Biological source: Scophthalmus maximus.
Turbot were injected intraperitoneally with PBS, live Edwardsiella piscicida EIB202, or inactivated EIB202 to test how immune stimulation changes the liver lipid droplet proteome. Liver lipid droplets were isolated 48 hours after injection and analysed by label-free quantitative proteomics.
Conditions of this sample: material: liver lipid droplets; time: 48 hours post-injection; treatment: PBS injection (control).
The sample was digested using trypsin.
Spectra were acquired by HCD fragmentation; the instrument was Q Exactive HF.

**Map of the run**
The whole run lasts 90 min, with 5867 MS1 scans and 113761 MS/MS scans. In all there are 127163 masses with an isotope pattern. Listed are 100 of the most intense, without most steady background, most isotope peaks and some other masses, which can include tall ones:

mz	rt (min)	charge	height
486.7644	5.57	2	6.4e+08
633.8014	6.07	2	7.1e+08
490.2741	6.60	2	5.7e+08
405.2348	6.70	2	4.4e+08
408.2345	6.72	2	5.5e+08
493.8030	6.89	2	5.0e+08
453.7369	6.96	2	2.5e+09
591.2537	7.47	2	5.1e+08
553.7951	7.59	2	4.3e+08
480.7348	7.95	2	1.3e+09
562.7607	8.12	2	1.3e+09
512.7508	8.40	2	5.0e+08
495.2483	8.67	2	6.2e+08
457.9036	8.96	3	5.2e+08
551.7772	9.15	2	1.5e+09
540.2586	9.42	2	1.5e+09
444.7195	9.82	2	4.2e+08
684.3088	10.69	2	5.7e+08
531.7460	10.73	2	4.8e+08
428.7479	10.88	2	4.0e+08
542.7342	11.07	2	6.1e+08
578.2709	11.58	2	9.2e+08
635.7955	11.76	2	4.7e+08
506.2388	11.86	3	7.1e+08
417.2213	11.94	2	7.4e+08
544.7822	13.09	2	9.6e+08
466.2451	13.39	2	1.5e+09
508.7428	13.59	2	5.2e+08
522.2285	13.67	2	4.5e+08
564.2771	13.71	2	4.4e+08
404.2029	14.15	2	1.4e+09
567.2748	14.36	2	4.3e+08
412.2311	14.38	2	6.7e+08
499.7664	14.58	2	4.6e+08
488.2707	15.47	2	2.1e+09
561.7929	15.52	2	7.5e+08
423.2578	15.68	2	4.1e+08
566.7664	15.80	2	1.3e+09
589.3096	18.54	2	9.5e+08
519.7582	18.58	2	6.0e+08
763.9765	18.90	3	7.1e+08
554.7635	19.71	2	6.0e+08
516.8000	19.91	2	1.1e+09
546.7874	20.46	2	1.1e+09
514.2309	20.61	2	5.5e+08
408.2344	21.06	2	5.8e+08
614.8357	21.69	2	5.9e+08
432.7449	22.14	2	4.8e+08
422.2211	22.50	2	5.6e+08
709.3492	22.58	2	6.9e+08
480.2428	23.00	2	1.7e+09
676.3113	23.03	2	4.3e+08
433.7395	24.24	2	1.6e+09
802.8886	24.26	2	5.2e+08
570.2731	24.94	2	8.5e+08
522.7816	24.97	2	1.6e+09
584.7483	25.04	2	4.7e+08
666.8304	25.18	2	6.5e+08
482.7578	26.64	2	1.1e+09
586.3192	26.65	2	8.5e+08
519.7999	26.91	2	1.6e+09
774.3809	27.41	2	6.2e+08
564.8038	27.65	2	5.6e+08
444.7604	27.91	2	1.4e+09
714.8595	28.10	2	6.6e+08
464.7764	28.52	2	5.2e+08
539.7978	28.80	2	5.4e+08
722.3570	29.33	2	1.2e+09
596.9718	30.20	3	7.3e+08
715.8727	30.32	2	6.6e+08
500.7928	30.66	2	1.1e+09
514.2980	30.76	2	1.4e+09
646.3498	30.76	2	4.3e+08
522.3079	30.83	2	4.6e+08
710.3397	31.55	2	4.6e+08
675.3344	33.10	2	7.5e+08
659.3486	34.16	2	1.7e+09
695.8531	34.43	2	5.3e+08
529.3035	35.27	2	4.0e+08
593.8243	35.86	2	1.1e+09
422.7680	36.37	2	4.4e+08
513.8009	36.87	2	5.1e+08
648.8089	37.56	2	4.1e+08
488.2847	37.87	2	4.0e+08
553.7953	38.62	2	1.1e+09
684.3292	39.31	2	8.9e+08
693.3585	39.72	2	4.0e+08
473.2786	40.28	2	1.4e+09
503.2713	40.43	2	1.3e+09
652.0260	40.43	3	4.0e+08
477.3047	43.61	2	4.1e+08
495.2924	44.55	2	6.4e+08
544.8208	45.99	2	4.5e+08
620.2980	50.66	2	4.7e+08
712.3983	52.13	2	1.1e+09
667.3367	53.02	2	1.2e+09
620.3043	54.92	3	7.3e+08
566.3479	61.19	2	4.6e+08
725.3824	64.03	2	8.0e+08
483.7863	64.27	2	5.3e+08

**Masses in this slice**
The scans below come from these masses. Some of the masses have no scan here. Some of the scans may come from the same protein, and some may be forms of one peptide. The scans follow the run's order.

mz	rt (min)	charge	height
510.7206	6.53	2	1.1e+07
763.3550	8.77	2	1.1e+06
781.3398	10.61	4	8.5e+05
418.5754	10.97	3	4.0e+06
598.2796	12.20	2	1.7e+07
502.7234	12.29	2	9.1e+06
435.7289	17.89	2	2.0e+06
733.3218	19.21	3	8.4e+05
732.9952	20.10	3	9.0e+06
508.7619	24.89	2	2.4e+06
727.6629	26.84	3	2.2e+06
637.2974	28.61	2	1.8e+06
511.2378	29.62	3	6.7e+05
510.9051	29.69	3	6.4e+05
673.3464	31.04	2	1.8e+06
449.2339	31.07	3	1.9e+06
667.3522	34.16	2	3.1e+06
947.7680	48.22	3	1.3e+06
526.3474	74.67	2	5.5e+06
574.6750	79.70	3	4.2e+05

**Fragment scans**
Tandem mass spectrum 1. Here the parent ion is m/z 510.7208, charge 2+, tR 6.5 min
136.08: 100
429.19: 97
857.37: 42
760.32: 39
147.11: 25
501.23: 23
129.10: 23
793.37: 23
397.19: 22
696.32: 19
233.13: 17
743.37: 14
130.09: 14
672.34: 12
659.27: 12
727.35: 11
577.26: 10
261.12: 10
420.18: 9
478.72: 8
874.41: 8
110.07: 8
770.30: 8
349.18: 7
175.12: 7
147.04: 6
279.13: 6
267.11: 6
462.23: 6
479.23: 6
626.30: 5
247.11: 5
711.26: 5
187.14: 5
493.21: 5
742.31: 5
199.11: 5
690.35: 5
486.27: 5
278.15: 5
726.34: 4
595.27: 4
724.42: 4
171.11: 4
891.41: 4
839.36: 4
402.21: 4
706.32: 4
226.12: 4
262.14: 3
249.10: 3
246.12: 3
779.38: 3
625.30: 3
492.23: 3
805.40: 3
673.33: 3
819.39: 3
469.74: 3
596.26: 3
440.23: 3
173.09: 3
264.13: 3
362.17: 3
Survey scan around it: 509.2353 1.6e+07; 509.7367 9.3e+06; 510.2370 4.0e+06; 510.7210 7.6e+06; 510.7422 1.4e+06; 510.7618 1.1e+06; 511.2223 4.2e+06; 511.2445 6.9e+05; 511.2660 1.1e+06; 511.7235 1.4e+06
Explained peaks: 129.10 = y1-H2O, 130.09 = y1-NH3, 136.08 = imm(Y), 147.11 = y1, 171.11 = PT-CO internal, 199.11 = PT internal, 233.13 = a2, 261.12 = b2, 262.14 = y2, 349.18 = y3, 362.17 = b3, 397.19 = y7-CH4SO++, 420.18 = y7-H2O++, 429.19 = y7++, 478.72 = precursor-CH4SO++, 595.27 = y5-CH4SO, 659.27 = y5, 696.32 = y6-CH4SO, 711.26 = PTM[+15.9949]YSD internal, 742.31 = y6-H2O, 760.32 = y6, 793.37 = y7-CH4SO, 839.36 = y7-H2O, 857.37 = y7
Plausible peptides:
1. YPTM[+15.9949]YSDK - almost certain
Source protein: Glutathione S-transferase 3, mitochondrial (SMAX5B_003474, A0A2U9CKM2)

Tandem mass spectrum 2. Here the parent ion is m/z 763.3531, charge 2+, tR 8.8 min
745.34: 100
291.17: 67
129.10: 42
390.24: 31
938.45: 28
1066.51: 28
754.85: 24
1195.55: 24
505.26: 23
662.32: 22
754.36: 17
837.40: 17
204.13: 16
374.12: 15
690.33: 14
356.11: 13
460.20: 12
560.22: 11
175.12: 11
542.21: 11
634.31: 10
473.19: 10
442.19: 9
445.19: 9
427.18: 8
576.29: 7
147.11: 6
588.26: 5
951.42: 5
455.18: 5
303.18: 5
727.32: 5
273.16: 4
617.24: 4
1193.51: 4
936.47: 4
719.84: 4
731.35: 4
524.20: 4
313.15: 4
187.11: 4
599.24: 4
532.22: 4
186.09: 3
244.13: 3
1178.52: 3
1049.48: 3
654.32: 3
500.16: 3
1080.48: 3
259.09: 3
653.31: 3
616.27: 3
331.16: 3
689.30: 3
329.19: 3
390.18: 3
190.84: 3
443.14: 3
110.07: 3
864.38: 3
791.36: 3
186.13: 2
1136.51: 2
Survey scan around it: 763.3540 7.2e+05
Explained peaks: 175.12 = y1, 303.18 = y2, 313.15 = b3-H2O, 331.16 = b3, 442.19 = b4-H2O, 460.20 = b4, 576.29 = y4, 588.26 = b5, 662.32 = y10++, 689.30 = b6, 690.33 = y5, 719.84 = y11++, 754.36 = precursor-H2O++, 754.85 = precursor-NH3++, 837.40 = y6, 938.45 = y7, 1049.48 = y8-NH3, 1066.51 = y8, 1178.52 = y9-NH3, 1195.55 = y9
Plausible peptides:
1. SDKEQTFNC[+57.0215]IQR - almost certain
Source protein: Glutathione S-transferase 3, mitochondrial (SMAX5B_003474, A0A2U9CKM2)

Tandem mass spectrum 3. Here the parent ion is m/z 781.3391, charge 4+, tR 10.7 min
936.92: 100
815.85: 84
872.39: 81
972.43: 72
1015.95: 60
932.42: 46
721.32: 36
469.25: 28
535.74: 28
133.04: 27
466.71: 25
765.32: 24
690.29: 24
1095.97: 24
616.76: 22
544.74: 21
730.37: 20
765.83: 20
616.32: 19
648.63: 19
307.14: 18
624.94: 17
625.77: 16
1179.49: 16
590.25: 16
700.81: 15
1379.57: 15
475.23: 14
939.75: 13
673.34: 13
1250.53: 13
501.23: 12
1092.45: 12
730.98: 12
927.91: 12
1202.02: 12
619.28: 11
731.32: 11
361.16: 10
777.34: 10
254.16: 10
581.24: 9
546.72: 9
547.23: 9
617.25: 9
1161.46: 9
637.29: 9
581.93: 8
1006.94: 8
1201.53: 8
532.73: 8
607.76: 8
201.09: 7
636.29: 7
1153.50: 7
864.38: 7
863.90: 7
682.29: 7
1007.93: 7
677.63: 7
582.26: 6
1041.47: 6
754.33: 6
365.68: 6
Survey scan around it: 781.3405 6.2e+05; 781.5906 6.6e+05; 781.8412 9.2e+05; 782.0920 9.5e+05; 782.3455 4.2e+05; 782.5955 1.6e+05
Explained peaks: 133.04 = imm(C(cam)), 201.09 = AE internal, 254.16 = b2, 307.14 = y2, 361.16 = y6++, 365.68 = b7++, 466.71 = b9++, 469.25 = b4, 546.72 = b10++, 581.24 = b11-H2O++, 581.93 = y14+++, 590.25 = b11++, 616.32 = b5, 616.76 = b12-H2O++, 617.25 = b12-NH3++, 624.94 = y15+++, 625.77 = b12++, 636.29 = y10++, 648.63 = y16+++, 673.34 = b6, 677.63 = y17+++, 690.29 = b13++, 700.81 = y11++, 721.32 = y6, 730.37 = b7, 730.98 = y18+++, 765.32 = y12++, 815.85 = y13++, 872.39 = y14++, 927.91 = y15-H2O++, 932.42 = b9, 936.92 = y15++, 972.43 = y16++, 1006.94 = y17-H2O++, 1015.95 = y17++, 1092.45 = b10, 1095.97 = y18++, 1161.46 = b11-H2O, 1179.49 = b11, 1201.53 = b21++, 1250.53 = b12, 1379.57 = b13
Plausible peptides:
1. RPSQFGGSDC[+57.0215]SAELTEERPC[+57.0215]HPSTEC[+57.0215]K - almost certain
Source protein: Complement component 6, duplicate 2 (c6.2, A0A8D3AQX8)

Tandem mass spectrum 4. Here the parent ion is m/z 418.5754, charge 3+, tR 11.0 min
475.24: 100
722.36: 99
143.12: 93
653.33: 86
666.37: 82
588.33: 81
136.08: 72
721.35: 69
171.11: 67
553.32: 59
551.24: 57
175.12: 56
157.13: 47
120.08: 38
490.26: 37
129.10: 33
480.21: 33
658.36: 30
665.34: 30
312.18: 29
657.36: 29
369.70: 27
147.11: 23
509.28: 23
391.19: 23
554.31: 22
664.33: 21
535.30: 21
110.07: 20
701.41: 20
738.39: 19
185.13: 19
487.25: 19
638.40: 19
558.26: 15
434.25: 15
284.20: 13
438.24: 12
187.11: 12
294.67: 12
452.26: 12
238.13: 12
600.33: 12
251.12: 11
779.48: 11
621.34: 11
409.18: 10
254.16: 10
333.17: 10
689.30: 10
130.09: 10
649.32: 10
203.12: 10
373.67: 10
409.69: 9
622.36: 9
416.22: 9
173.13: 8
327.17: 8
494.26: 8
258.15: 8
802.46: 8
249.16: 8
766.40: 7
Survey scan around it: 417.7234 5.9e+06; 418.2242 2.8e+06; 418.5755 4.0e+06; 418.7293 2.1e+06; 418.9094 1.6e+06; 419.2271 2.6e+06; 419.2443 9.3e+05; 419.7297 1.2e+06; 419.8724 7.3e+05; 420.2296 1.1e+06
Explained peaks: 110.07 = imm(H), 136.08 = imm(Y), 175.12 = y1, 238.13 = y3++, 254.16 = b2, 294.67 = y4++, 312.18 = y2, 434.25 = b4-H2O, 452.26 = b4, 475.24 = y3, 535.30 = b5-H2O, 588.33 = y4, 701.41 = y5, 779.48 = b7, 802.46 = y6
Plausible peptides:
1. RPPTTLLYHR - almost certain
Source protein: Complement component 6, duplicate 2 (c6.2, A0A8D3AQX8)

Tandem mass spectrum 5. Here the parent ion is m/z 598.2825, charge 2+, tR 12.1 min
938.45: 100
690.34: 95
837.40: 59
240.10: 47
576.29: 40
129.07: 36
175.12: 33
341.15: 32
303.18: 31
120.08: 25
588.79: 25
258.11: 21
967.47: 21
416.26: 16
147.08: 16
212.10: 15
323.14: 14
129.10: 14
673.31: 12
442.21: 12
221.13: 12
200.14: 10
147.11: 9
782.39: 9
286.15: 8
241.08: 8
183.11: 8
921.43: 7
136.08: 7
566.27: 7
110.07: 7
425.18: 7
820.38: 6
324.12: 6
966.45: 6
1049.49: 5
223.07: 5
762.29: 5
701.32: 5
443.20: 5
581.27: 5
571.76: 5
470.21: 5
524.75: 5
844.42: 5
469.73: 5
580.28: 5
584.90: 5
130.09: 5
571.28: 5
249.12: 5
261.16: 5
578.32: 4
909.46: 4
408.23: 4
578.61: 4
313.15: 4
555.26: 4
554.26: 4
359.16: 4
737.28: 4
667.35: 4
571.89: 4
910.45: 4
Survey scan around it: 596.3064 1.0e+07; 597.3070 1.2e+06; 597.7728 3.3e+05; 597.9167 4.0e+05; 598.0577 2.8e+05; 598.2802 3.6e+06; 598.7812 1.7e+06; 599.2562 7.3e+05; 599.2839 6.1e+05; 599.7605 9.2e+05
Against scan 2, this peptide measures about 330.14 Da lighter. The peaks in common include scan 2's y1, y2, y4, y5, y6 and y7. Shifted by that mass: scan 2's b6 to 359.16 (b3 here).
Explained peaks: 120.08 = imm(F), 175.12 = y1, 221.13 = TF-CO internal, 240.10 = b2-H2O, 241.08 = b2-NH3, 249.12 = TF internal, 258.11 = b2, 286.15 = y2-NH3, 303.18 = y2, 341.15 = b3-H2O, 359.16 = b3, 416.26 = y3, 469.73 = y7++, 524.75 = y8-H2O++, 576.29 = y4, 673.31 = y5-NH3, 690.34 = y5, 762.29 = b6-H2O, 820.38 = y6-NH3, 837.40 = y6, 921.43 = y7-NH3, 938.45 = y7, 1049.49 = y8-NH3
Plausible peptides:
1. EQTFNC[+57.0215]IQR - almost certain
Source protein: Glutathione S-transferase 3, mitochondrial (SMAX5B_003474, A0A2U9CKM2)

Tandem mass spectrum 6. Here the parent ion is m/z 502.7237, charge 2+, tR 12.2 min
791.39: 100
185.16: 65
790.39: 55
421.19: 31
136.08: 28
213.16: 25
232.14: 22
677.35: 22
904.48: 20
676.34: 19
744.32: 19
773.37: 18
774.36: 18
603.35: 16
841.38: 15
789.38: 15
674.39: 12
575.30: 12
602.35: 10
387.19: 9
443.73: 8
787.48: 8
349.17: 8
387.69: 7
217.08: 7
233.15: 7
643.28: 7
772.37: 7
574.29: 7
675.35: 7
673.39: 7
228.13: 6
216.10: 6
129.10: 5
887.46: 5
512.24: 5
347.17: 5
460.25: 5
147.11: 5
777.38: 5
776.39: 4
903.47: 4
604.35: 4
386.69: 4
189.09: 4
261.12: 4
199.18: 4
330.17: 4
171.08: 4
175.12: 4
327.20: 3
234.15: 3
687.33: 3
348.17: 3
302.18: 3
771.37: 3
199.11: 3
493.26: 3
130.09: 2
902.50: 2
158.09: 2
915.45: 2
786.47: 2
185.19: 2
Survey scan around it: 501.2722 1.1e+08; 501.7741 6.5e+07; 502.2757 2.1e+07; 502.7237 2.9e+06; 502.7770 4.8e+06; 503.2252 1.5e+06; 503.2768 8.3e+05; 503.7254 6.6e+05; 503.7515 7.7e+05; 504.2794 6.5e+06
Relative to scan 1, this peptide measures about 15.99 Da lighter. Recurring here: scan 1's b2, y1 and y3. Moved by the same mass, divided by the ion's charge: that scan's y5 to 643.28, y6 to 744.32, y7 to 841.38, y7++ to 421.19.
Explained peaks: 129.10 = y1-H2O, 130.09 = y1-NH3, 136.08 = imm(Y), 147.11 = y1, 261.12 = b2, 349.17 = y3, 421.19 = y7++, 512.24 = y4, 643.28 = y5, 744.32 = y6, 841.38 = y7
Plausible peptides:
1. YPTMYSDK - almost certain
Source protein: Glutathione S-transferase 3, mitochondrial (SMAX5B_003474, A0A2U9CKM2)

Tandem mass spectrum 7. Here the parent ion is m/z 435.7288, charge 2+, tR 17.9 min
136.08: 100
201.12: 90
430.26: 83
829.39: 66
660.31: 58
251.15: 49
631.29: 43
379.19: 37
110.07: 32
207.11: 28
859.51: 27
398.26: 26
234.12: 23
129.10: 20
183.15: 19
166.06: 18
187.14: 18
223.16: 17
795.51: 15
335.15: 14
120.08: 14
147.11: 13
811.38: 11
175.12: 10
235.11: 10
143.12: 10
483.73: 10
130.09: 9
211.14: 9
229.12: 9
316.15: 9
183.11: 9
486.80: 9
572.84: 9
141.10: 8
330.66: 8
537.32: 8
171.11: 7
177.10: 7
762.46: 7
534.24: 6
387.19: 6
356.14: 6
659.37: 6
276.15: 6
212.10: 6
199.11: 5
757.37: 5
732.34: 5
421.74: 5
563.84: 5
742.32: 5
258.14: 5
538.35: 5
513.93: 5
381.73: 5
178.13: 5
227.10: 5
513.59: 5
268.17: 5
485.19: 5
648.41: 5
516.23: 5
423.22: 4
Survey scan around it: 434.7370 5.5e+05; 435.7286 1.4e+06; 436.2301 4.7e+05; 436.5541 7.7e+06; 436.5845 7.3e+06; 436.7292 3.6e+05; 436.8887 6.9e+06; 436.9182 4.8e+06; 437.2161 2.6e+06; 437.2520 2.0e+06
Explained peaks: 175.12 = y1, 183.15 = a2, 211.14 = b2, 330.66 = y5++, 335.15 = y2, 379.19 = y6++, 660.31 = y5, 757.37 = y6
Plausible peptides:
1. LPPLDC[+57.0215]R - highly likely
Source protein: Complement component 6, duplicate 2 (c6.2, A0A8D3AQX8)

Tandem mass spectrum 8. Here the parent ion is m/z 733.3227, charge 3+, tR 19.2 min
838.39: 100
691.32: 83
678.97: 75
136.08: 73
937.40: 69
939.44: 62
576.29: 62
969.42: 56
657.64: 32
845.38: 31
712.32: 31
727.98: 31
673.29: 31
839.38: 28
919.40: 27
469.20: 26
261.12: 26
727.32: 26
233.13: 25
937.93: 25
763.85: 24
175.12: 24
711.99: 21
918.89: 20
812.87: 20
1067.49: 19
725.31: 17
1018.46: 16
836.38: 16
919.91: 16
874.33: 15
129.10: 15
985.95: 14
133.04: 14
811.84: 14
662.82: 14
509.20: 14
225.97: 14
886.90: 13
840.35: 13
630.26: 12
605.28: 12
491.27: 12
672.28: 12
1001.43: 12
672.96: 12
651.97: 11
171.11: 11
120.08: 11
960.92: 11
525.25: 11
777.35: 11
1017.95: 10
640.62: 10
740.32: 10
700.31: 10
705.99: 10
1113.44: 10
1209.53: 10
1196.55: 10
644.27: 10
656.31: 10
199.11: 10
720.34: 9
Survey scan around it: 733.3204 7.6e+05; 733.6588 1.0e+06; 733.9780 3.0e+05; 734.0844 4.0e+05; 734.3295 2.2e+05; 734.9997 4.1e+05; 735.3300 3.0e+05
Explained peaks: 120.08 = imm(F), 133.04 = imm(C(cam)), 136.08 = imm(Y), 171.11 = PT-CO internal, 175.12 = y1, 199.11 = PT internal, 233.13 = a2, 261.12 = b2, 509.20 = b4, 525.25 = y8-H2O++, 576.29 = y4, 630.26 = b10++, 662.82 = y10++, 672.28 = b5, 678.97 = y16+++, 691.32 = y5, 711.99 = precursor-CH4SO+++, 712.32 = precursor-CH4SO+++ iso1, 720.34 = y11++, 727.32 = precursor-H2O+++, 763.85 = y12++, 811.84 = b13++, 836.38 = y13-H2O++, 838.39 = y6, 845.38 = y13++, 874.33 = b7, 886.90 = y14-CH4SO++, 918.89 = y14++, 919.40 = y14++ iso1, 939.44 = y7, 960.92 = y15-NH3++, 969.42 = y15++, 985.95 = y16-CH4SO++, 1017.95 = y16++, 1018.46 = y16++ iso1, 1067.49 = y8, 1113.44 = b9-H2O, 1196.55 = y9
Plausible peptides:
1. YPTM[+15.9949]YSDKEQTFN[+0.9840]C[+57.0215]IQR - almost certain
Source protein: Glutathione S-transferase 3, mitochondrial (SMAX5B_003474, A0A2U9CKM2)

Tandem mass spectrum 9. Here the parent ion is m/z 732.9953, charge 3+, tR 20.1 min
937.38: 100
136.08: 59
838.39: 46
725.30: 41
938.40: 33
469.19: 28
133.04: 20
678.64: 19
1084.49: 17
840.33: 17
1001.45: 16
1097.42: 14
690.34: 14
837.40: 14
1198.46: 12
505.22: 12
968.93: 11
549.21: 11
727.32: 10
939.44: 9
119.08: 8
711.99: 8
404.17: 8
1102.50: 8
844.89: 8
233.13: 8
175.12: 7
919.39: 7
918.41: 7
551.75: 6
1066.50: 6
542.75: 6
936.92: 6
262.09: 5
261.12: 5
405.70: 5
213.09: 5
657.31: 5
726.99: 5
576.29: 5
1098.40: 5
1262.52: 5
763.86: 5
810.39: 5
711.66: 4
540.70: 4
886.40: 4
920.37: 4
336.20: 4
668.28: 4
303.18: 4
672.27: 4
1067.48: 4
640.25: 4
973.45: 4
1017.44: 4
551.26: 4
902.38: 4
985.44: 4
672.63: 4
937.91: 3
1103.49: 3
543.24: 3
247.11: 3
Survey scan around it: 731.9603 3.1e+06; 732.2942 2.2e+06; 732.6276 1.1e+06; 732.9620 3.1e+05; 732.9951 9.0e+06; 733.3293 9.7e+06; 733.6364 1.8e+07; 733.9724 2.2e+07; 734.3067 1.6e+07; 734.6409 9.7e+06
Compared with scan 8, the neutral mass is about 0.98 Da lighter. The peaks in common include that scan's b2, b5, y1 and y4. Moved by the same mass, divided by the ion's charge: that scan's y5 to 690.34, y6 to 837.40, y8 to 1066.50, y13++ to 844.89, y14++ to 918.41.
Explained peaks: 133.04 = imm(C(cam)), 136.08 = imm(Y), 175.12 = y1, 233.13 = a2, 261.12 = b2, 303.18 = y2, 576.29 = y4, 672.27 = b5, 678.64 = y16+++, 690.34 = y5, 711.66 = precursor-CH4SO+++, 711.99 = precursor-CH4SO+++ iso1, 726.99 = precursor-H2O+++, 727.32 = precursor-NH3+++, 837.40 = y6, 844.89 = y13++, 918.41 = y14++, 968.93 = y15++, 1017.44 = y16++, 1066.50 = y8
Plausible peptides:
1. YPTM[+15.9949]YSDKEQTFNC[+57.0215]IQR - almost certain
Source protein: Glutathione S-transferase 3, mitochondrial (SMAX5B_003474, A0A2U9CKM2)

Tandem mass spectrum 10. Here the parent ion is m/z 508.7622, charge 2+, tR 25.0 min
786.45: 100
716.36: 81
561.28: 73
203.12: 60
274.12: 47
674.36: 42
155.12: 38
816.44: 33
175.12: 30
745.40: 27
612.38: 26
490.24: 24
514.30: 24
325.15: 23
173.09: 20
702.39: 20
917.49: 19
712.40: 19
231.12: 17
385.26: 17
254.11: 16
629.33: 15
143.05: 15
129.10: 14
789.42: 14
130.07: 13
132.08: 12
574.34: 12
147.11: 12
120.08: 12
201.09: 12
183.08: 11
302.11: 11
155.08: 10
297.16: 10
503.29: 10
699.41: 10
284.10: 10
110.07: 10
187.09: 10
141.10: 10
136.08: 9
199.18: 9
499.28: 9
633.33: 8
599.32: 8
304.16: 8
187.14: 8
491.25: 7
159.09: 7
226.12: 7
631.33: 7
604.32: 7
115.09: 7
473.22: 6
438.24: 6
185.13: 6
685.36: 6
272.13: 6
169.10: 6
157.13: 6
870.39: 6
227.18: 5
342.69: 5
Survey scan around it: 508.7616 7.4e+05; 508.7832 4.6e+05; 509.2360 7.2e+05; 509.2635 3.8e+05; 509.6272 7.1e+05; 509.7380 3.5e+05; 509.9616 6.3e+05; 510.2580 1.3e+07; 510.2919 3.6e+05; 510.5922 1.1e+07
Explained peaks: 159.09 = imm(W), 173.09 = a2, 175.12 = y1, 183.08 = b2-H2O, 201.09 = b2, 254.11 = b3-H2O, 272.13 = b3, 304.16 = y2, 325.15 = b4-H2O, 438.24 = b5-H2O, 490.24 = y3, 561.28 = y4, 674.36 = y5, 745.40 = y6, 816.44 = y7
Plausible peptides:
1. EAAALAWER - almost certain
Source protein: Complement component 6, duplicate 2 (c6.2, A0A8D3AQX8)
Another precursor seems to contribute: VMSSPNLLR, 2+, precursor 508.78. Ions: 231.12 = b2, 612.38 = y5, 699.41 = y6, 786.45 = y7, 917.49 = y8

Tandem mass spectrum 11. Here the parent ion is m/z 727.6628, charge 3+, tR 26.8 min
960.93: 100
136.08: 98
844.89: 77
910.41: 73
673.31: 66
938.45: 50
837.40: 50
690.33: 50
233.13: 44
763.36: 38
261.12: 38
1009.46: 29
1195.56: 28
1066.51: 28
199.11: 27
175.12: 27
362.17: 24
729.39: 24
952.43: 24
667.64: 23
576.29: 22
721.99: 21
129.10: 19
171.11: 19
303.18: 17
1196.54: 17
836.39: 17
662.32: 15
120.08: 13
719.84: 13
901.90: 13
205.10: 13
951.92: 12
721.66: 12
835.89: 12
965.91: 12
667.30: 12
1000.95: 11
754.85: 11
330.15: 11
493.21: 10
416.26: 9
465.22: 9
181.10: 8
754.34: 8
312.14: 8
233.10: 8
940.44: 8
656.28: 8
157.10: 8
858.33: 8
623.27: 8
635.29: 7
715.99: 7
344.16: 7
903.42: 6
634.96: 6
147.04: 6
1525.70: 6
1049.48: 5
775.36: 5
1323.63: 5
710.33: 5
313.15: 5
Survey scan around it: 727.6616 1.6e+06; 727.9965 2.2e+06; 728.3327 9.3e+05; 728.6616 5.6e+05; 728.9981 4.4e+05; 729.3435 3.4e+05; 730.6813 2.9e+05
Relative to scan 9, this peptide measures about 16.00 Da lighter. The peaks in common include scan 9's b2, y1, y2, y4, y5, y6, y8 and y13++. Shifted by that mass, divided by the ion's charge: scan 9's y14++ to 910.41, y15++ to 960.93, y16++ to 1009.46.
Explained peaks: 120.08 = imm(F), 136.08 = imm(Y), 171.11 = PT-CO internal, 175.12 = y1, 181.10 = PT-H2O internal, 199.11 = PT internal, 205.10 = TM-CO internal, 233.10 = TM internal, 233.13 = a2, 261.12 = b2, 303.18 = y2, 312.14 = PTM-H2O internal, 330.15 = PTM internal, 344.16 = b3-H2O, 362.17 = b3, 416.26 = y3, 465.22 = a4, 493.21 = b4, 576.29 = y4, 662.32 = y10++, 673.31 = y5-NH3, 690.33 = y5, 719.84 = y11++, 721.66 = precursor-H2O+++, 721.99 = precursor-NH3+++, 754.34 = y12-H2O++, 754.85 = y12-H2O++ iso1, 763.36 = y12++, 835.89 = y13-H2O++, 836.39 = y13-H2O++ iso1, 837.40 = y6, 844.89 = y13++, 858.33 = b7, 910.41 = y14++, 938.45 = y7, 951.92 = y15-H2O++, 952.43 = y15-H2O++ iso1, 960.93 = y15++, 1000.95 = y16-NH3++, 1009.46 = y16++, 1049.48 = y8-NH3, 1066.51 = y8, 1195.56 = y9, 1525.70 = y12
Plausible peptides:
1. YPTMYSDKEQTFNC[+57.0215]IQR - almost certain
Source protein: Glutathione S-transferase 3, mitochondrial (SMAX5B_003474, A0A2U9CKM2)

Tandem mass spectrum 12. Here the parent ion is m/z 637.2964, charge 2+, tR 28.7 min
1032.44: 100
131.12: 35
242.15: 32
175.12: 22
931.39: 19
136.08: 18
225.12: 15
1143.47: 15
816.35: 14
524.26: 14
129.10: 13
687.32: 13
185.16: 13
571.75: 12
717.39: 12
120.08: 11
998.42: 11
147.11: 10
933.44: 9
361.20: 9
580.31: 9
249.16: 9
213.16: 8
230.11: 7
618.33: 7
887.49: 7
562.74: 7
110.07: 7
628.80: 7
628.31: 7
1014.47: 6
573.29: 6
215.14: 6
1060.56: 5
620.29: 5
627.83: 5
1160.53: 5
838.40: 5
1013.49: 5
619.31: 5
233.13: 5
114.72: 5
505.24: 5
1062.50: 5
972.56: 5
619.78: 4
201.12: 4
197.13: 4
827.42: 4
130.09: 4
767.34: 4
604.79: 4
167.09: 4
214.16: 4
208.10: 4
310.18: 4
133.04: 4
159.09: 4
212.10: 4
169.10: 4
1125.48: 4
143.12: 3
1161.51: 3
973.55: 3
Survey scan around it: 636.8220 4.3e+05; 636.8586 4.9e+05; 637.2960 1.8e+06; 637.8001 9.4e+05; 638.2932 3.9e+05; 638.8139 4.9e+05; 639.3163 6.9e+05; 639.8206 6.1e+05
Explained peaks: 136.08 = imm(Y), 159.09 = imm(W), 175.12 = y1, 212.10 = QT-H2O internal, 214.16 = a2, 225.12 = b2-NH3, 230.11 = QT internal, 242.15 = b2, 361.20 = y2, 524.26 = y3, 571.75 = y8-H2O++, 687.32 = y4, 931.39 = y6, 1032.44 = y7, 1143.47 = y8-NH3
Plausible peptides:
1. LQTDEYYWR - almost certain
Source protein: Complement component 6, duplicate 2 (c6.2, A0A8D3AQX8)

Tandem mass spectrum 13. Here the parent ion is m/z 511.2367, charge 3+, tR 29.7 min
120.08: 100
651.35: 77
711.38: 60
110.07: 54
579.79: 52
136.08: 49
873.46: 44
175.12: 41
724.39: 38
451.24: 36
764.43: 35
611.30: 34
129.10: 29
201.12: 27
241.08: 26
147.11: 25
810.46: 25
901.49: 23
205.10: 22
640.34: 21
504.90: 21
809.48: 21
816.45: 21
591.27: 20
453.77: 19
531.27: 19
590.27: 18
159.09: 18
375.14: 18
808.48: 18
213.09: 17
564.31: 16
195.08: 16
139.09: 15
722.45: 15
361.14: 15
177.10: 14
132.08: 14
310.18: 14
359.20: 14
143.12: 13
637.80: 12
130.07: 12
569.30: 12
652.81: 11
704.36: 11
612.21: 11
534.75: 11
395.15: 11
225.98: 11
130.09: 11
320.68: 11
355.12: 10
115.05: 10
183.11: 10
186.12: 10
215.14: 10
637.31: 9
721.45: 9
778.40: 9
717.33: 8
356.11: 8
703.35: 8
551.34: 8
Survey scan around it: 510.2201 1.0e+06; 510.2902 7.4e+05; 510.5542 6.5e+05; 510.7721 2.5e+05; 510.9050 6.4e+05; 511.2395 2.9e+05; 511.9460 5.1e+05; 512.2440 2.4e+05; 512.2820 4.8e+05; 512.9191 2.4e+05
Explained peaks: 110.07 = imm(H), 120.08 = imm(F), 175.12 = y1, 241.08 = b2-NH3, 355.12 = b3-H2O, 356.11 = b3-NH3, 375.14 = b6-H2O++, 395.15 = PC[+57.0215]H internal, 451.24 = y3, 504.90 = precursor-H2O+++, 531.27 = y8++, 564.31 = y4, 579.79 = y9++, 612.21 = b5-H2O, 637.31 = y10++, 637.80 = y10++ iso1, 651.35 = y5, 764.43 = y6, 901.49 = y7
Plausible peptides:
1. QEDPC[+57.0215]HISIFER selected as M+1 - almost certain
Source protein: Complement component 6, duplicate 2 (c6.2, A0A8D3AQX8)

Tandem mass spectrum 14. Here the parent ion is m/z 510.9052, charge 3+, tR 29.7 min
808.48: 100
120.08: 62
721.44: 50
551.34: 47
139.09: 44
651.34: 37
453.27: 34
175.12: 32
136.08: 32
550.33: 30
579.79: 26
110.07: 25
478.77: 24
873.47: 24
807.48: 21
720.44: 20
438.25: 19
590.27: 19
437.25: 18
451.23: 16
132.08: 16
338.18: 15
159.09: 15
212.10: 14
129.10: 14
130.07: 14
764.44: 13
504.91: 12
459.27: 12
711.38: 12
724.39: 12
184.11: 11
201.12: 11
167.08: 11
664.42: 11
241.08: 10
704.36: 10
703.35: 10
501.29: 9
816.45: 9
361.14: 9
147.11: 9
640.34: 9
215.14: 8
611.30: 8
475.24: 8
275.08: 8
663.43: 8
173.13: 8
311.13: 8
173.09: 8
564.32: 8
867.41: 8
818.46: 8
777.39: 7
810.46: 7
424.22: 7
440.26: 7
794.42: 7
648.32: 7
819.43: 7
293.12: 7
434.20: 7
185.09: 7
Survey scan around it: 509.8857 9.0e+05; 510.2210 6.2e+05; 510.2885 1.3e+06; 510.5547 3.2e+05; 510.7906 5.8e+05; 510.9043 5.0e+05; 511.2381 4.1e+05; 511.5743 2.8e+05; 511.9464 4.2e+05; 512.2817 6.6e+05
Explained peaks: 110.07 = imm(H), 120.08 = imm(F), 175.12 = y1, 241.08 = b2-NH3, 338.18 = HIS internal, 434.20 = y3-NH3, 451.23 = y3, 504.91 = precursor-H2O+++, 564.32 = y4, 579.79 = y9++, 651.34 = y5, 764.44 = y6
Plausible peptides:
1. QEDPC[+57.0215]HISIFER - almost certain
Source protein: Complement component 6, duplicate 2 (c6.2, A0A8D3AQX8)

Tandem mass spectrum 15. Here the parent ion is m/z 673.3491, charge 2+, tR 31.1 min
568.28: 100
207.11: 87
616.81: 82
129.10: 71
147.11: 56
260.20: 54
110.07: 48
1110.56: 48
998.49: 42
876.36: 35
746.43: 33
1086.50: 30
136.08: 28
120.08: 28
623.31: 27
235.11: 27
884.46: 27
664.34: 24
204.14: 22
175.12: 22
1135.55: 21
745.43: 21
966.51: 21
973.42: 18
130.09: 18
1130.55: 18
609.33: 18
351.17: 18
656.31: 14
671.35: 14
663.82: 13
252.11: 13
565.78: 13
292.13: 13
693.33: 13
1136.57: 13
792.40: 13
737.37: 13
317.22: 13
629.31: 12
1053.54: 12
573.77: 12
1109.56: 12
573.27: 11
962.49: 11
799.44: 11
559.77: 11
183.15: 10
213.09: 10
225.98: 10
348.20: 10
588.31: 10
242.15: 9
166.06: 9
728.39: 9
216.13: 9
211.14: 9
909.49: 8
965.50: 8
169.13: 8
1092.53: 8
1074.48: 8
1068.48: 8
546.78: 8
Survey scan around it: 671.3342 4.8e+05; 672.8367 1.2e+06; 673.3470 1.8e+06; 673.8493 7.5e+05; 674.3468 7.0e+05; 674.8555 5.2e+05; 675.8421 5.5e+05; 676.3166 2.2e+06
Explained peaks: 110.07 = imm(H), 120.08 = imm(F), 129.10 = y1-H2O, 130.09 = y1-NH3, 147.11 = y1, 183.15 = a2, 207.11 = SF-CO internal, 211.14 = b2, 235.11 = SF internal, 252.11 = HN internal, 260.20 = y2, 348.20 = b3, 559.77 = y9-NH3++, 568.28 = y9++, 616.81 = y10++, 664.34 = precursor-H2O++, 737.37 = b6, 884.46 = y7, 998.49 = y8, 1068.48 = b9-H2O, 1086.50 = b9, 1135.55 = y9
Plausible peptides:
1. IPHNFQSFDIK - almost certain
Source protein: Complement component 6, duplicate 2 (c6.2, A0A8D3AQX8)

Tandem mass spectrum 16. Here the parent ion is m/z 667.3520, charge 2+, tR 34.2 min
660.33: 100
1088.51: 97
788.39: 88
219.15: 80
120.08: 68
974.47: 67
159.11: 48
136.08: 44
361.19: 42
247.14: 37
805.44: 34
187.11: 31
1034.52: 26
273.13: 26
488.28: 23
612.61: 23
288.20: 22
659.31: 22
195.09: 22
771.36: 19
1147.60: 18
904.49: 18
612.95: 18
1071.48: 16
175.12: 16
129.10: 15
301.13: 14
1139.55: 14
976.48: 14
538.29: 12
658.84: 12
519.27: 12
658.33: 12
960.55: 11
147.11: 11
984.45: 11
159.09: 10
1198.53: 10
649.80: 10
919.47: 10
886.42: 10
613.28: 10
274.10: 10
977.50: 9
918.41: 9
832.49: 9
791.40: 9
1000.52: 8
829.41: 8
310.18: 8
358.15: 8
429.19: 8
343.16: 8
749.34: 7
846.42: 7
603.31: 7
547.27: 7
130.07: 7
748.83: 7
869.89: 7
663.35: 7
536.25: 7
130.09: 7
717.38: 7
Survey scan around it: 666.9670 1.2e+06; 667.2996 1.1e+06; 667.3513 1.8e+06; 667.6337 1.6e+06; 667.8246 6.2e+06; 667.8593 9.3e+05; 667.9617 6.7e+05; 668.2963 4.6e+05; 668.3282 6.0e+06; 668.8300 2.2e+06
Explained peaks: 129.10 = y1-H2O, 130.09 = y1-NH3, 136.08 = imm(Y), 147.11 = y1, 159.11 = a2, 187.11 = b2, 310.18 = y2, 538.29 = y4, 658.84 = precursor-NH3++, 805.44 = y7, 1034.52 = y9, 1147.60 = y10
Plausible peptides:
1. SVLDNPAVVEYK - almost certain
Source protein: Complement component 6, duplicate 2 (c6.2, A0A8D3AQX8)
Another precursor seems to contribute: FVNWQGDAEIR, 2+, precursor 667.82. Ions: 175.12 = y1, 247.14 = b2, 288.20 = y2, 361.19 = b3, 488.28 = y4, 603.31 = y5, 660.33 = y6, 788.39 = y7, 918.41 = b8, 974.47 = y8, 1088.51 = y9

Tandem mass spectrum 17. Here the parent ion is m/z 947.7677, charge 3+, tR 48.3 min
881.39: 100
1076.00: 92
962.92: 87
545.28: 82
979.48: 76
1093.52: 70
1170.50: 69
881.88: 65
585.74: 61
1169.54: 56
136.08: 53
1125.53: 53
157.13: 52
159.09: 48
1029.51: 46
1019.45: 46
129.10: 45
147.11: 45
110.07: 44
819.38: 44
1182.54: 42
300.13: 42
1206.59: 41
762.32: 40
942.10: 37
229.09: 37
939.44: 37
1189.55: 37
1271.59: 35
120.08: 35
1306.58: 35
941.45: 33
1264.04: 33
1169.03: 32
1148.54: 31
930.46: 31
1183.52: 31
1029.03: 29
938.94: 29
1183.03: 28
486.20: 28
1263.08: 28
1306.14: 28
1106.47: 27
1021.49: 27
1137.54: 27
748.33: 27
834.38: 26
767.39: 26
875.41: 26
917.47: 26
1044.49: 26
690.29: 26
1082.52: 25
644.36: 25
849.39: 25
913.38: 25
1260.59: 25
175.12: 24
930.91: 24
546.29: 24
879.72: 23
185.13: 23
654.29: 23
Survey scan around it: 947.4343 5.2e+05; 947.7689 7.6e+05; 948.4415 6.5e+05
Explained peaks: 110.07 = imm(H), 129.10 = y1-H2O, 136.08 = imm(Y), 147.11 = y1, 159.09 = imm(W), 486.20 = b4-H2O, 585.74 = y10++, 849.39 = y8-CH4SO, 881.39 = y17++, 913.38 = y8, 930.91 = y18-CH4SO++, 941.45 = precursor-H2O+++, 962.92 = y18++, 1019.45 = y19++, 1076.00 = y20++, 1106.47 = y10-CH4SO, 1125.53 = y21++, 1169.03 = y22++, 1169.54 = y22++ iso1, 1170.50 = y10
Plausible peptides:
1. ETSWSVLLYPAHGSAAPC[+57.0215]SDSTM[+15.9949]TQK selected as M+1 - highly likely
Source protein: Complement component 6, duplicate 2 (c6.2, A0A8D3AQX8)

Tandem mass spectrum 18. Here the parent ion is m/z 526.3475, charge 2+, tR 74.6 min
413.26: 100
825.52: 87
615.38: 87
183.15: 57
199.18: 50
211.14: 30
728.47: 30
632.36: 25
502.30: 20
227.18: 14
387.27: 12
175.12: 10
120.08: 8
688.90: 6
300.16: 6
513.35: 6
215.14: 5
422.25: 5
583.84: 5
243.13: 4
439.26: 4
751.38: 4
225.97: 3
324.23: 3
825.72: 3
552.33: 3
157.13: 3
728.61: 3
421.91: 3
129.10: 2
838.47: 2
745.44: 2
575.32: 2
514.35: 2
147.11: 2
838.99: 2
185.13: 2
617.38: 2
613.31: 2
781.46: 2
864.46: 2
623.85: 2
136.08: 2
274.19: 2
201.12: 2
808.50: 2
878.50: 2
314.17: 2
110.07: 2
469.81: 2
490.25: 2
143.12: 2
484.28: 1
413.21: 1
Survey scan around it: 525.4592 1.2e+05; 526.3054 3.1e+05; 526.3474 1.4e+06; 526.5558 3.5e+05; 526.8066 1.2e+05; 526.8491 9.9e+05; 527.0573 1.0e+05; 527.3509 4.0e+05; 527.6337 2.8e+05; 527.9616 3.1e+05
Explained peaks: 175.12 = y1, 183.15 = LP-CO internal, 199.18 = a2, 211.14 = LP internal, 227.18 = b2, 274.19 = y2, 324.23 = b3, 387.27 = y3, 413.26 = y7++, 439.26 = PIID internal, 469.81 = y8++, 502.30 = y4, 615.38 = y5, 728.47 = y6, 808.50 = y7-NH3, 825.52 = y7
Plausible peptides:
1. LLPIIDLVR - almost certain
Source protein: Complement component 6, duplicate 2 (c6.2, A0A8D3AQX8)

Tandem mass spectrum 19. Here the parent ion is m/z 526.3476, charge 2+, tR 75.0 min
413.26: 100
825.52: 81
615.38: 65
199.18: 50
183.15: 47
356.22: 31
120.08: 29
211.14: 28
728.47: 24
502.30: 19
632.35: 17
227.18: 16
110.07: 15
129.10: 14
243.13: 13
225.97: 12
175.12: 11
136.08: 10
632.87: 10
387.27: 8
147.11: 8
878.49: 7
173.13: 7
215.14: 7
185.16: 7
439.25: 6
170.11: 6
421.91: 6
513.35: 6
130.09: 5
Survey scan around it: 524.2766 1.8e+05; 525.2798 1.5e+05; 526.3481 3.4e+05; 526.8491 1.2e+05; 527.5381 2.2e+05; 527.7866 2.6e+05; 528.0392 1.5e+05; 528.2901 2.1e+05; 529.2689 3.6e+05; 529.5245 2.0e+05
Same precursor as scan 18 and at about the same time. The peaks in common include scan 18's b2, y1, y3, y4, y5, y6, y7 and y7++.
Explained peaks: 175.12 = y1, 183.15 = LP-CO internal, 199.18 = a2, 211.14 = LP internal, 227.18 = b2, 387.27 = y3, 413.26 = y7++, 439.25 = PIID internal, 502.30 = y4, 615.38 = y5, 728.47 = y6, 825.52 = y7
Plausible peptides:
1. LLPIIDLVR - almost certain
Source protein: Complement component 6, duplicate 2 (c6.2, A0A8D3AQX8)

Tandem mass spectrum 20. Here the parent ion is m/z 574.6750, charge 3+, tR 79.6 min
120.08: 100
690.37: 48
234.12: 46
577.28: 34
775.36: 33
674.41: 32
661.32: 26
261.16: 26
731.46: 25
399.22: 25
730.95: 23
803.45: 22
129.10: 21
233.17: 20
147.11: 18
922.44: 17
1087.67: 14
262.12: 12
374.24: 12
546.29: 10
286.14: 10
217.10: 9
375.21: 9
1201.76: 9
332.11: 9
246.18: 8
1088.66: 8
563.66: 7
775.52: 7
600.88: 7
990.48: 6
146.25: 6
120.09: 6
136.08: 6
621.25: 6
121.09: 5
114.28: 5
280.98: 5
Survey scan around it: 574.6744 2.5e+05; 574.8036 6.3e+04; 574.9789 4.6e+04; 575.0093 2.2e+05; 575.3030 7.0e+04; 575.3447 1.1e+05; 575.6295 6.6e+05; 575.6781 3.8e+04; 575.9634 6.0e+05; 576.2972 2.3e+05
Explained peaks: 120.08 = imm(F), 121.09 = imm(F) iso1, 129.10 = y1-H2O, 147.11 = y1, 234.12 = a2, 261.16 = y2, 262.12 = b2, 374.24 = y3, 375.21 = b3, 600.88 = y10++, 674.41 = y11++, 730.95 = y12++, 731.46 = y12++ iso1, 1087.67 = y9
Plausible peptides:
1. NFLFLFLRPVTLNK - almost certain
Source protein: Complement component 6, duplicate 2 (c6.2, A0A8D3AQX8)

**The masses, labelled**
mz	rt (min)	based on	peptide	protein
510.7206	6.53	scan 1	YPTM[+15.9949]YSDK	Glutathione S-transferase 3, mitochondrial (A0A2U9CKM2)
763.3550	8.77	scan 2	SDKEQTFNC[+57.0215]IQR	Glutathione S-transferase 3, mitochondrial (A0A2U9CKM2)
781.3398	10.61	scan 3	RPSQFGGSDC[+57.0215]SAELTEERPC[+57.0215]HPSTEC[+57.0215]K	c6.2
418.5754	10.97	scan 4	RPPTTLLYHR	c6.2
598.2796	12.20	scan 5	EQTFNC[+57.0215]IQR	Glutathione S-transferase 3, mitochondrial (A0A2U9CKM2)
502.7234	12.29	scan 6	YPTMYSDK	Glutathione S-transferase 3, mitochondrial (A0A2U9CKM2)
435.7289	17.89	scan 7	LPPLDC[+57.0215]R	c6.2
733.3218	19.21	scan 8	YPTM[+15.9949]YSDKEQTFN[+0.9840]C[+57.0215]IQR	Glutathione S-transferase 3, mitochondrial (A0A2U9CKM2)
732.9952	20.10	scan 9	YPTM[+15.9949]YSDKEQTFNC[+57.0215]IQR	Glutathione S-transferase 3, mitochondrial (A0A2U9CKM2)
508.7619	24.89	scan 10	EAAALAWER	c6.2
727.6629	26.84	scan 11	YPTMYSDKEQTFNC[+57.0215]IQR	Glutathione S-transferase 3, mitochondrial (A0A2U9CKM2)
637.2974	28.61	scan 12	LQTDEYYWR	c6.2
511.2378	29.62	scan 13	QEDPC[+57.0215]HISIFER selected as M+1	c6.2
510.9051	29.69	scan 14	QEDPC[+57.0215]HISIFER	c6.2
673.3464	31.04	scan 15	IPHNFQSFDIK	c6.2
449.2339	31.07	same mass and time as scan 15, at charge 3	IPHNFQSFDIK	c6.2
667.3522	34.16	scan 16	SVLDNPAVVEYK	c6.2
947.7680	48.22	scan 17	ETSWSVLLYPAHGSAAPC[+57.0215]SDSTM[+15.9949]TQK selected as M+1	c6.2
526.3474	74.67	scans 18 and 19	LLPIIDLVR	c6.2
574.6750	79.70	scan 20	NFLFLFLRPVTLNK	c6.2

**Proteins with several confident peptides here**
- Scans 1, 2, 5, 6, 8, 9 and 11: 4 peptides of Glutathione S-transferase 3, mitochondrial (SMAX5B_003474, A0A2U9CKM2). These scans cover residues 43-59 of its 140 residues.
- Scans 3, 4, 7, 10, 12, 13, 14, 15, 16, 17, 18, 19 and 20: 11 peptides of Complement component 6, duplicate 2 (c6.2, A0A8D3AQX8). These scans cover residues 52-60, 110-143, 224-244, 280-293, 397-422, 445-453, 469-489 and 603-614 of its 931 residues.